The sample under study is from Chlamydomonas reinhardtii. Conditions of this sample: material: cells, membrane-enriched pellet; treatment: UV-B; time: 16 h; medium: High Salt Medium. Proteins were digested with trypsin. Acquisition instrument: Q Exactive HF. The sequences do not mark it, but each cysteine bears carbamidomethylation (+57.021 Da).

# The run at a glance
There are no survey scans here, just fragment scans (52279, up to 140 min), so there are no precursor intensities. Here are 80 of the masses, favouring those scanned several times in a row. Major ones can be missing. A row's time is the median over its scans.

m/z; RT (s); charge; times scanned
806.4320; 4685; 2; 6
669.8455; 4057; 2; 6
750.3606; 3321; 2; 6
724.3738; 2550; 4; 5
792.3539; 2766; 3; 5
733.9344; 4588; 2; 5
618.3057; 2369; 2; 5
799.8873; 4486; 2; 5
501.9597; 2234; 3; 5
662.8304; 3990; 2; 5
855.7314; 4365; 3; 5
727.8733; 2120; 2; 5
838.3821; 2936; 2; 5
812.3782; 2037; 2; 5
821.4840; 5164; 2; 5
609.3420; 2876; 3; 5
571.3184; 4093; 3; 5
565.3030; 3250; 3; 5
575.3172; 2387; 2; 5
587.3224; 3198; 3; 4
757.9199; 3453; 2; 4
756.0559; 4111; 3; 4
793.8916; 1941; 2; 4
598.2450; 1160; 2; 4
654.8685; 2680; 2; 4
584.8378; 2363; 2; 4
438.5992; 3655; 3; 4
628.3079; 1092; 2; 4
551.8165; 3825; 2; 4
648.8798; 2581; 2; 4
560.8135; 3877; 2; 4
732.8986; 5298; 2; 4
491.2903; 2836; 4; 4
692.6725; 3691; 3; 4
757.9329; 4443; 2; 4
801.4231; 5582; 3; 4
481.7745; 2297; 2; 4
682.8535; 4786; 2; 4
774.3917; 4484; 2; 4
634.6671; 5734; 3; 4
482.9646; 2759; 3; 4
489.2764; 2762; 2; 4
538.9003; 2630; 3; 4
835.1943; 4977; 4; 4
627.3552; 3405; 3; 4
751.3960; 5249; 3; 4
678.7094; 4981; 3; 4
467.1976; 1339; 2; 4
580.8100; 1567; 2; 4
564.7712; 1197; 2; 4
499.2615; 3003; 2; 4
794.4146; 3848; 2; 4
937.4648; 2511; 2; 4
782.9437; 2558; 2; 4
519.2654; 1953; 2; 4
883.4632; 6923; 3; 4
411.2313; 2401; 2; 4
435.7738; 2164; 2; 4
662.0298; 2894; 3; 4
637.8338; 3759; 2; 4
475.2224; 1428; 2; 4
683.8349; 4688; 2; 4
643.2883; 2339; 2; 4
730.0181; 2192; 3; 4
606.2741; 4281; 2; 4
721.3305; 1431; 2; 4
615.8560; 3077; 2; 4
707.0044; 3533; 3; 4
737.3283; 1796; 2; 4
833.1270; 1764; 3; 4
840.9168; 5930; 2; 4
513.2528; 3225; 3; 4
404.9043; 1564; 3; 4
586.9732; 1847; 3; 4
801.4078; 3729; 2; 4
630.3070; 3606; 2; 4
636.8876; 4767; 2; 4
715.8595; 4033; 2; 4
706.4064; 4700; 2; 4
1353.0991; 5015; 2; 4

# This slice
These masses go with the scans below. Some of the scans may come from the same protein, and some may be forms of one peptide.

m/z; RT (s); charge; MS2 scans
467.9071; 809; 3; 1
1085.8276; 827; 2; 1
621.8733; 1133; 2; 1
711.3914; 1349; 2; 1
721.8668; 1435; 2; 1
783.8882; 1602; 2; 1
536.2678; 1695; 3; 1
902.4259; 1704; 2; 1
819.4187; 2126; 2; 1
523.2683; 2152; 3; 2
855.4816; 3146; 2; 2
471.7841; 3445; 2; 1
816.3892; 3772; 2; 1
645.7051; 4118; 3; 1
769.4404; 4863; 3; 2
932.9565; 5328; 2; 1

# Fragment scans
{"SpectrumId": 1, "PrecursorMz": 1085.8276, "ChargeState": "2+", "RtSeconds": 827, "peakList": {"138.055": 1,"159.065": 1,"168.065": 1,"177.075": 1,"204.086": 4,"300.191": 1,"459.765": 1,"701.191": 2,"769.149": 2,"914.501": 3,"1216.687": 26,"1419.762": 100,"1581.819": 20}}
Fragment matches: nothing assigned
Ranked matches: not identified

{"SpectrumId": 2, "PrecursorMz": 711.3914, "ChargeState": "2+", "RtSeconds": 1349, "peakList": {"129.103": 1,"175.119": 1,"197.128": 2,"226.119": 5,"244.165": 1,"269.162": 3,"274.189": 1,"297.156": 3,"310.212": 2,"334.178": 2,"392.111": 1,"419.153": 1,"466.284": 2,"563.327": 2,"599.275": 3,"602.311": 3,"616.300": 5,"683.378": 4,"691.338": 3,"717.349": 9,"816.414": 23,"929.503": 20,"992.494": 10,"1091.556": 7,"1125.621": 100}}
Fragment matches: y1 +R at 175.12; y6 at 616.30; y7 +T at 717.35; y8 +V at 816.41; y9 +L at 929.50; y11 +PV at 1125.62; y11 2+ at 563.33; b3 +APG at 226.12; b4 +A at 297.16; y6-NH3 at 599.28; a4 at 269.16; internal PV at 197.13; internal PVL at 310.21
Ranked matches: {"APGAPVLVTPGSEAR": "almost certain"}
Protein: Peptidase S9 prolyl oligopeptidase catalytic domain-containing protein (CHLRE_10g423300v5, A0A2K3D9C0)

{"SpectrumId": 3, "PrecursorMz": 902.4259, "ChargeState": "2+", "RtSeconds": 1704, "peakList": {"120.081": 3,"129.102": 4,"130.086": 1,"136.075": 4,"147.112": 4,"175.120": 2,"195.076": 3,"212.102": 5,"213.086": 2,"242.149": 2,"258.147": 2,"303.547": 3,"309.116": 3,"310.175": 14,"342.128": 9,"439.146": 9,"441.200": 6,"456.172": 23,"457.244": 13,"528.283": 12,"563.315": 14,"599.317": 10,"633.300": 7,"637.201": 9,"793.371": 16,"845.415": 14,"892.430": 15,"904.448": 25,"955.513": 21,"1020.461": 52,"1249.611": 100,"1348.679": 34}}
Fragment matches: y1 +K at 147.11; y2 +Y at 310.18; y3 +F at 457.24; y4 +A at 528.28; y5 +A at 599.32; y8 +EEY at 1020.46; y10 +TK at 1249.61; y11 +V at 1348.68; y14 2+ +PDE at 845.42; b2 +NP at 212.10; b4 +DE at 456.17; y1-H2O at 129.10; y1-NH3 at 130.09; b2-NH3 at 195.08; b3-H2O at 309.12; b4-NH3 at 439.15; internal PD at 213.09; internal KE at 258.15; internal PDE at 342.13; internal PDEV at 441.20; immonium F at 120.08; immonium Y at 136.08
Ranked matches: {"NPDEVTKEEYAAFYK": "almost certain"}
Protein: Histidine kinase/HSP90-like ATPase domain-containing protein (CHLRE_09g386750v5, A8J1U1)

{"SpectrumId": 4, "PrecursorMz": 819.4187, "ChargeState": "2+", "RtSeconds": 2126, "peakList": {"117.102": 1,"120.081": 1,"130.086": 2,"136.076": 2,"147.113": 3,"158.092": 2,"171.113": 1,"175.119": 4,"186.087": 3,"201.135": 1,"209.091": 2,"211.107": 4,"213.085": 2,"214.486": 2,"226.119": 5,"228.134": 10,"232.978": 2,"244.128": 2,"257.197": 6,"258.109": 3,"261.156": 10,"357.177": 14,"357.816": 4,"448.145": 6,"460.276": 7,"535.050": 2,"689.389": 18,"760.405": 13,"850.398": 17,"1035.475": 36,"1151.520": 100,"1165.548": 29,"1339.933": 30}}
Fragment matches: y1 +K at 147.11; y2 +N at 261.16; b2 +VQ at 228.13; b3 +E at 357.18; b7 at 850.40; b9 +WD at 1151.52; y1-NH3 at 130.09; y2-NH3 at 244.13; b2-NH3 at 211.11; internal QE at 258.11
Ranked matches: {"VQEVQHEWDLLNK": "almost certain"}
Protein: Histidine kinase/HSP90-like ATPase domain-containing protein (CHLRE_09g386750v5, A8J1U1)

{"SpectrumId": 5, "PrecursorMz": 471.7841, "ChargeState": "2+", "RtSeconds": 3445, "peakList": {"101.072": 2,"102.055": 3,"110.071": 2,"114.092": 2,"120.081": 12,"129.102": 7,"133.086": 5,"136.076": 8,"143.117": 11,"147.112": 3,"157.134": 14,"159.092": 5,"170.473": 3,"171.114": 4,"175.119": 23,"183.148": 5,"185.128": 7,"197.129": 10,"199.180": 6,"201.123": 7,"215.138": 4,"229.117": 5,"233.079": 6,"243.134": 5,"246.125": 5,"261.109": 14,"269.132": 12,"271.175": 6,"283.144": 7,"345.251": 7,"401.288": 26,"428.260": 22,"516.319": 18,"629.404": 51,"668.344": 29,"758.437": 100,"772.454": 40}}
Fragment matches: y1 +R at 175.12; y3 +LL at 401.29; y4 +D at 516.32; y5 +L at 629.40; y6 +E at 758.44; b2 +AL at 185.13; y2-NH3 at 271.18; a2 at 157.13; internal LD-CO at 201.12; internal LE-CO at 215.14; internal LD at 229.12; internal LE at 243.13; immonium E at 102.06
Ranked matches: {"ALELDLLR": "highly likely"}
Protein: Uncharacterized protein (CHLRE_10g461350v5, A0A2K3DBW7)

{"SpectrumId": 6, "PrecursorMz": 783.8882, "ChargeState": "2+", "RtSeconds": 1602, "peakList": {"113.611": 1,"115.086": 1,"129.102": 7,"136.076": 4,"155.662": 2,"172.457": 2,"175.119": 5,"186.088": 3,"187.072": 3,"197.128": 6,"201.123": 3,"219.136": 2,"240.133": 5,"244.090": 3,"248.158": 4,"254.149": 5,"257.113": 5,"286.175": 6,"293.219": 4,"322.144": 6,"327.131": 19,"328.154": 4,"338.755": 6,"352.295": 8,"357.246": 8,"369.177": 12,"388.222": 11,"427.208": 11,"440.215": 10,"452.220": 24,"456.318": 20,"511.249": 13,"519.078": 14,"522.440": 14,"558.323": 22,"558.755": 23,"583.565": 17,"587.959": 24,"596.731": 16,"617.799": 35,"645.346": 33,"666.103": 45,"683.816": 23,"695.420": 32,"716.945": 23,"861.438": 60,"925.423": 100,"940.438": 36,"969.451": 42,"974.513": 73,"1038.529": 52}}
Fragment matches: y2 +TK at 248.16; y4 +GM[+15.9949] at 452.22; y9 at 925.42; y10 +I at 1038.53; b2 +AD at 187.07; b3 +G at 244.09; y1-H2O at 129.10; y6-CH4SO at 558.32; y10-CH4SO at 974.51; b4-H2O at 327.13; b5-H2O at 440.22; b6-H2O at 511.25; internal TLA at 286.18
Ranked matches: {"ADGTLAITDSGIGM[+15.9949]TK": "highly likely"}
Protein: Histidine kinase/HSP90-like ATPase domain-containing protein (CHLRE_09g386750v5, A8J1U1)

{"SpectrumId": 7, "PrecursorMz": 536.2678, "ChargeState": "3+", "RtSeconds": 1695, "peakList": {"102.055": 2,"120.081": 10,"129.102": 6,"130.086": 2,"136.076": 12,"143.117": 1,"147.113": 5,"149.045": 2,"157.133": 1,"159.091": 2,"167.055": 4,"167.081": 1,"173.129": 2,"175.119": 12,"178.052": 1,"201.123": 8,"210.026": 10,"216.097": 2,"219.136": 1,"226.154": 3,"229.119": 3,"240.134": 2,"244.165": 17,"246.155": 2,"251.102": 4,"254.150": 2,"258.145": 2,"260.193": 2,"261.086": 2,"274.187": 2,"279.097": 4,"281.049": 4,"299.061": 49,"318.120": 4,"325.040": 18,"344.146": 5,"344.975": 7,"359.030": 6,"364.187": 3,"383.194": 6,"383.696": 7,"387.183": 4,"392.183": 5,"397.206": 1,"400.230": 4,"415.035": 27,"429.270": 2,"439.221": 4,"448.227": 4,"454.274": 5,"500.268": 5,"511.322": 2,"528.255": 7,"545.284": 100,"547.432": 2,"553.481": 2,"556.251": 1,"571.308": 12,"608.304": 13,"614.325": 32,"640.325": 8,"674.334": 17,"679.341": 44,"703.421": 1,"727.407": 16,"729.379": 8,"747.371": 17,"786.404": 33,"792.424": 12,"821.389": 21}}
Fragment matches: y1 +R at 175.12; y3 +LC at 448.23; y4 +P at 545.28; y5 +E at 674.33; y6 +F at 821.39; b2 +KE at 258.15; b3 +E at 387.18; b4 +L at 500.27; b5 +A at 571.31; b7 +SQ at 786.40; y2-NH3 at 318.12; y4-NH3 at 528.26; b2-H2O at 240.13; b6-H2O at 640.33; immonium E at 102.06; immonium F at 120.08
Ranked matches: {"KEELASQFEPLCR": "almost certain"}
Protein: Histidine kinase/HSP90-like ATPase domain-containing protein (CHLRE_09g386750v5, A8J1U1)

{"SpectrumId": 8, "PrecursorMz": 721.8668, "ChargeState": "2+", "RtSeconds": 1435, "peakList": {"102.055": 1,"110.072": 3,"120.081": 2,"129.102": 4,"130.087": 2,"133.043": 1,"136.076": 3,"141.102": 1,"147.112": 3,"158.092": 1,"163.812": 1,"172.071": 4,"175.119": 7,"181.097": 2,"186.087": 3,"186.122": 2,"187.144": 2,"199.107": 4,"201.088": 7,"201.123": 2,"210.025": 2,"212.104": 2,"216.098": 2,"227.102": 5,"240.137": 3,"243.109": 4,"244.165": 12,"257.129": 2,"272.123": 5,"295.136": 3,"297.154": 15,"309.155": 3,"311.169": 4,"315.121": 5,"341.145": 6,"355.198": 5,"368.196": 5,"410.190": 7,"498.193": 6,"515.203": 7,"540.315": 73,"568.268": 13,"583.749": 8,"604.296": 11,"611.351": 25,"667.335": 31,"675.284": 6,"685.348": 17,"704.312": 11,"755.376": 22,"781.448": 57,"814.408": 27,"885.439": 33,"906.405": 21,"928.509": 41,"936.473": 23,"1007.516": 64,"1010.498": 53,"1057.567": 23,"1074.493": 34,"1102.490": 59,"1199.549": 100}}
Fragment matches: y1 +K at 147.11; y2 +P at 244.17; y5 +PAQ at 540.32; y6 +A at 611.35; y8 +GL at 781.45; y9 +F at 928.51; y10 +E at 1057.57; b2 +AE at 201.09; b3 +A at 272.12; b5 +NE at 515.20; b12 at 1199.55; y1-H2O at 129.10; y1-NH3 at 130.09; y3-NH3 at 355.20; b5-NH3 at 498.19; internal AN-CO at 158.09; internal AN at 186.09; internal PAQ at 297.15; immonium E at 102.06; immonium F at 120.08
Ranked matches: {"AEANEFGLAPAQPK": "almost certain"}
Protein: Uncharacterized protein (CHLRE_12g510000v5, A0A2K3D2N5)

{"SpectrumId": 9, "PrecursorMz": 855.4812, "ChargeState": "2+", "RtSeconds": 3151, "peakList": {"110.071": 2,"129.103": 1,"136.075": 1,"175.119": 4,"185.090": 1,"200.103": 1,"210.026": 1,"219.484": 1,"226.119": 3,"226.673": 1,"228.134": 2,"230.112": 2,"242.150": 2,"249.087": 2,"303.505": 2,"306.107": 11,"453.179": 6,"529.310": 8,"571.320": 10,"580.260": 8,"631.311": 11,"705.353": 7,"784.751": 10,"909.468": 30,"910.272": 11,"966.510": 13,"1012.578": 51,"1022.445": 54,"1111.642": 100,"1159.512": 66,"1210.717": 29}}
Fragment matches: y1 +R at 175.12; y5 at 529.31; y10 at 1012.58; y11 +V at 1111.64; y12 +V at 1210.72; b3 +TAG at 230.11; internal PS at 185.09; internal AQ at 200.10; internal QV at 228.13
Ranked matches: {"TAGAAQVVGLELAPSAVR": "highly likely"}
Protein: Thiol methyltransferase 2 (CHLRE_04g215600v5, A0A2K3DTR3)

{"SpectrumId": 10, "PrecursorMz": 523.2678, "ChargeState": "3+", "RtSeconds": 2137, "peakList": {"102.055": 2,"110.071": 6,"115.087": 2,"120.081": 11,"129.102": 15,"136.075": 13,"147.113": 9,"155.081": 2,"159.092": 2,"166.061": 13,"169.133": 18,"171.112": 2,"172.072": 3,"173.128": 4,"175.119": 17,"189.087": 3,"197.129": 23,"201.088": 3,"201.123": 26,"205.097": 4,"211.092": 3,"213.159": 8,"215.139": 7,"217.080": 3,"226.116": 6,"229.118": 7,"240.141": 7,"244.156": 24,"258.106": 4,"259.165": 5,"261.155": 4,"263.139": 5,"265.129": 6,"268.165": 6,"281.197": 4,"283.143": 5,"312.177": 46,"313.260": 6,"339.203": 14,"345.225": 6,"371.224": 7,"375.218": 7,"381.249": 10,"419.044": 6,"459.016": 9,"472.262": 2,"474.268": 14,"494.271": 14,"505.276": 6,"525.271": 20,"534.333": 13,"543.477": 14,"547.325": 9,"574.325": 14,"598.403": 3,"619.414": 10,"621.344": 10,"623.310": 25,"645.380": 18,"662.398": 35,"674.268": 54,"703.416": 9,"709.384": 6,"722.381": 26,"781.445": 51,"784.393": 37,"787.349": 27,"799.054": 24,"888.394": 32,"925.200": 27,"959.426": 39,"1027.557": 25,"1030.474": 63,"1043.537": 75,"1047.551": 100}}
Fragment matches: y1 +R at 175.12; y2 +H at 312.18; y5 +SCD at 674.27; y6 +L at 787.35; y7 +T at 888.39; y8 +A at 959.43; y9 +A at 1030.47; b2 +EV at 229.12; b8 at 781.45; a1 at 102.06; a2 at 201.12; precursor 2+ at 784.39; internal PVLA at 381.25; immonium H at 110.07
Ranked matches: {"EVPVLAATLSCDHR": "almost certain"}
Protein: Acetyltransferase component of pyruvate dehydrogenase complex (CHLRE_09g386735v5, A0A2K3DCF4)

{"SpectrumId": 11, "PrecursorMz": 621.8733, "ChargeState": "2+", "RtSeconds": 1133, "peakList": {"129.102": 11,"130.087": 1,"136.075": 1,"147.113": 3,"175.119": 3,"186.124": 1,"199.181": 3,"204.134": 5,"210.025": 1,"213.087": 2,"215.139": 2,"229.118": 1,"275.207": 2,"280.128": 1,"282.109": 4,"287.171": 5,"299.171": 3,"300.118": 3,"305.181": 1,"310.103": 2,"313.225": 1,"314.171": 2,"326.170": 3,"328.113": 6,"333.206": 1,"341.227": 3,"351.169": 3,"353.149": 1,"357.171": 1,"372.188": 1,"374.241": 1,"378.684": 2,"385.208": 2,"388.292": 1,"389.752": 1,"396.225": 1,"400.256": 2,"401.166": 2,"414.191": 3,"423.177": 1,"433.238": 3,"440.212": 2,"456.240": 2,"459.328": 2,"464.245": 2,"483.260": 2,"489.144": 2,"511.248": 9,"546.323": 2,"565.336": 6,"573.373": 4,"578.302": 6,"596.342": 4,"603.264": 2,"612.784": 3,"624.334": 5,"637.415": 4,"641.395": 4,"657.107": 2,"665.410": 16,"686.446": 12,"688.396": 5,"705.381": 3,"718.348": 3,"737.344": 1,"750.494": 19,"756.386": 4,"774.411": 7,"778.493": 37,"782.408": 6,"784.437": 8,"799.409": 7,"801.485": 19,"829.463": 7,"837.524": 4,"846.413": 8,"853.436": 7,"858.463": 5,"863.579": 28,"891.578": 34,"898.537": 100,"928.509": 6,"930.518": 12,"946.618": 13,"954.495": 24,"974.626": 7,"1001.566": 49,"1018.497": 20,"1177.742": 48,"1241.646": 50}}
Fragment matches: y1 +K at 147.11; y3 +SA at 305.18; y4 +Q at 433.24; y5 +L at 546.32; y7 +AA at 688.40; y8 +L at 801.49; y9 +E at 930.52; y10 +A at 1001.57; y11 2+ +K at 565.34; b3 +LKA at 313.23; y1-H2O at 129.10; y1-NH3 at 130.09; y3-H2O at 287.17
Ranked matches: {"LKAELAALQSAK": "highly likely"}
Protein: CR008 protein (CHLRE_03g169900v5, Q84X79)
Likely co-fragmented peptide: ALRPGAVILM[+15.9949]GK (2+, m/z 621.37): y2 at 204.13; b3 at 341.23; y3 at 351.17; b7 at 665.41; b8 at 778.49; b9 at 891.58

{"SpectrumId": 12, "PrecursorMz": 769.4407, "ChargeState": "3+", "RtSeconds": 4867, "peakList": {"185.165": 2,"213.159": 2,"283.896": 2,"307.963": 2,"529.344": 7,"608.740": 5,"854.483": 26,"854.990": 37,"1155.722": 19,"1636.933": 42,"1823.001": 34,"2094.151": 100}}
Fragment matches: y4 at 529.34; y14 at 1636.93; y15 2+ +A at 854.48; y16 +D at 1823.00; y19 +TGL at 2094.15; b2 +IV at 213.16; a2 at 185.17; y15 2+ isotope at 854.99
Ranked matches: {"IVTGLDAPEVRPLTTVDQLLR": "highly likely"}
Protein: Cytosolic endo-beta-N-acetylglucosaminidase TIM barrel domain-containing protein (CHLRE_13g582250v5, A0A2K3D0F9)

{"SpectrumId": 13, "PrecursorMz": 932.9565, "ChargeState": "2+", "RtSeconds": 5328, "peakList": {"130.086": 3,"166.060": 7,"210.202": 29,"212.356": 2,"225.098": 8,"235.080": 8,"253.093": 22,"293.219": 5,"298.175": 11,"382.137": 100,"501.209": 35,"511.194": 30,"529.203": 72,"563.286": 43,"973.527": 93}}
Fragment matches: y4 at 563.29; y8 at 973.53; b1 +[+27.9949]-H at 166.06; b2 +S at 253.09; b3 +E at 382.14; b4 +F at 529.20; y1-NH3 at 130.09; b2-H2O at 235.08; b4-H2O at 511.19; a2 at 225.10; a4 at 501.21; internal PIS at 298.18
Ranked matches: {"[+27.9949]-HSEFISYPISLWTEK": "about even"}
Protein: Histidine kinase/HSP90-like ATPase domain-containing protein (CHLRE_09g386750v5, A8J1U1), if the peptide is right

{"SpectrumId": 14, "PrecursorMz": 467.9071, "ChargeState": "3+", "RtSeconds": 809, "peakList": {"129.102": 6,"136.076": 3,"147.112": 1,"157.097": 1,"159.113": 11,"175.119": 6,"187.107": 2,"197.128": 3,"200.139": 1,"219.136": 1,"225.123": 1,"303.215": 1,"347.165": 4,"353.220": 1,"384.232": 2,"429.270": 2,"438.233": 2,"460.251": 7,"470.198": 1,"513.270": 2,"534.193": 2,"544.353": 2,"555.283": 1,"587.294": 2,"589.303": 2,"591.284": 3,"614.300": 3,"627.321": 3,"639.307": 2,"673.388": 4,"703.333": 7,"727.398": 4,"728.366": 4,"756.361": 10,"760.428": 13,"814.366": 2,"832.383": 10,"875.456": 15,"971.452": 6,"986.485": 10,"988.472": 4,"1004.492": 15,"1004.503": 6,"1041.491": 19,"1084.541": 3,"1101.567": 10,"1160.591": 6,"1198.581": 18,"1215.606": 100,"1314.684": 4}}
Fragment matches: y1 +R at 175.12; y3 +GD at 347.17; y4 +L at 460.25; y5 +E at 589.30; y6 +N at 703.33; y7 +E at 832.38; y8 +R at 988.47; y9 +L at 1101.57; y10 +N at 1215.61; y11 +V at 1314.68; b2 +SV at 187.11; b11 2+ at 614.30; y7-H2O at 814.37; y8-NH3 at 971.45; y9-NH3 at 1084.54; y10-NH3 at 1198.58; a2 at 159.11; internal NLR at 384.23
Ranked matches: {"SVNLRENELGDR": "almost certain"}
Protein: Uncharacterized protein (CHLRE_11g479250v5, A0A2K3D8J9)

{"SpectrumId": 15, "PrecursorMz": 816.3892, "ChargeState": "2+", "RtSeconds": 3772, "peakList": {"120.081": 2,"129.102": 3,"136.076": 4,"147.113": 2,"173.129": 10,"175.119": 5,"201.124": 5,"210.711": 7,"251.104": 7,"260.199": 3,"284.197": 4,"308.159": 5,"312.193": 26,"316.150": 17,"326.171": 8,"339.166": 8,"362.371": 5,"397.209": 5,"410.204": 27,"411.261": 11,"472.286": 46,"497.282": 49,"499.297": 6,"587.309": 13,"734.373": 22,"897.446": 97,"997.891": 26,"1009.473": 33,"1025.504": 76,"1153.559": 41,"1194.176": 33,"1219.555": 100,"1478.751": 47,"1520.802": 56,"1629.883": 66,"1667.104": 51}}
Fragment matches: y1 +R at 175.12; y4 +SPL at 472.29; y5 +D at 587.31; y6 +F at 734.37; y7 +Y at 897.45; y8 +Q at 1025.50; y9 +Q at 1153.56; b2 +SL at 201.12; b3 +D at 316.15; a2 at 173.13; immonium F at 120.08; immonium Y at 136.08
Ranked matches: {"SLDYQQYFDSPLR": "almost certain"}
Protein: CR008 protein (CHLRE_03g169900v5, Q84X79)

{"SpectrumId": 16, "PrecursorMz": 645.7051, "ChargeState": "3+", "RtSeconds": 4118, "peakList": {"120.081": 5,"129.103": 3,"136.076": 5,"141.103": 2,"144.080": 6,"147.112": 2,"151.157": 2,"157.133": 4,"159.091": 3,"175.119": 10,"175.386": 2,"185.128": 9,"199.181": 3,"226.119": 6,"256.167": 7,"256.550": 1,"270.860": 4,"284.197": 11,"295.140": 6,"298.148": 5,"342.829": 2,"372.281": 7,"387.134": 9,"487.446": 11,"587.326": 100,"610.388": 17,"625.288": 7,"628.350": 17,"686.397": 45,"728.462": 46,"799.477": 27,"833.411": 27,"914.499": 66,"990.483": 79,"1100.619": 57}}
Fragment matches: y1 +R at 175.12; y5 at 587.33; y6 +V at 686.40; y7 +L at 799.48; y8 +D at 914.50; b2 +AL at 185.13; b3 +V at 284.20; b7 at 610.39; a2 at 157.13; internal PQ at 226.12; internal ALA at 256.17
Ranked matches: {"ALVALAAPQSVDLVGNQIR": "almost certain"}
Protein: Uncharacterized protein (CHLRE_11g479250v5, A0A2K3D8J9)

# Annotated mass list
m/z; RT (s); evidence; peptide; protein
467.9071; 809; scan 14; SVNLRENELGDR; Uncharacterized protein (A0A2K3D8J9)
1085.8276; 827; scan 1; not assigned; -
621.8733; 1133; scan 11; LKAELAALQSAK; CR008 protein (Q84X79)
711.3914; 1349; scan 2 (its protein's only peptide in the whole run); APGAPVLVTPGSEAR; Peptidase S9 prolyl oligopeptidase catalytic domain-containing protein (A0A2K3D9C0) (rests on one peptide)
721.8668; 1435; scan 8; AEANEFGLAPAQPK; Uncharacterized protein (A0A2K3D2N5)
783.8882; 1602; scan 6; ADGTLAITDSGIGM[+15.9949]TK; Histidine kinase/HSP90-like ATPase domain-containing protein (A8J1U1)
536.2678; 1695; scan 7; KEELASQFEPLCR; Histidine kinase/HSP90-like ATPase domain-containing protein (A8J1U1)
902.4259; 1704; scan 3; NPDEVTKEEYAAFYK; Histidine kinase/HSP90-like ATPase domain-containing protein (A8J1U1)
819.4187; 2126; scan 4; VQEVQHEWDLLNK; Histidine kinase/HSP90-like ATPase domain-containing protein (A8J1U1)
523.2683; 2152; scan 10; EVPVLAATLSCDHR; Acetyltransferase component of pyruvate dehydrogenase complex (A0A2K3DCF4)
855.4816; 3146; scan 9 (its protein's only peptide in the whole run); TAGAAQVVGLELAPSAVR; Thiol methyltransferase 2 (A0A2K3DTR3) (rests on one peptide)
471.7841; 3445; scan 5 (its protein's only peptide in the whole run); ALELDLLR; Uncharacterized protein (A0A2K3DBW7) (rests on one peptide)
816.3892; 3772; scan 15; SLDYQQYFDSPLR; CR008 protein (Q84X79)
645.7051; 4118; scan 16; ALVALAAPQSVDLVGNQIR; Uncharacterized protein (A0A2K3D8J9)
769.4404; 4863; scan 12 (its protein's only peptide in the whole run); IVTGLDAPEVRPLTTVDQLLR; Cytosolic endo-beta-N-acetylglucosaminidase TIM barrel domain-containing protein (A0A2K3D0F9) (rests on one peptide)
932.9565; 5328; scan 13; [+27.9949]-HSEFISYPISLWTEK (only a guess); Histidine kinase/HSP90-like ATPase domain-containing protein (A8J1U1), if the peptide is right

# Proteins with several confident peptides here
- Scans 3, 4, 6 and 7: 4 peptides of Histidine kinase/HSP90-like ATPase domain-containing protein (CHLRE_09g386750v5, A8J1U1). These scans cover residues 75-90, 253-265, 273-287 and 534-546 of its 705 residues. Scan 13 may belong here too.
- Scans 11 and 15: 2 peptides of CR008 protein (CHLRE_03g169900v5, Q84X79). These scans cover residues 54-65 and 238-250 of its 300 residues.
- Scans 14 and 16: 2 peptides of Uncharacterized protein (CHLRE_11g479250v5, A0A2K3D8J9). These scans cover residues 411-422 and 430-448 of its 533 residues.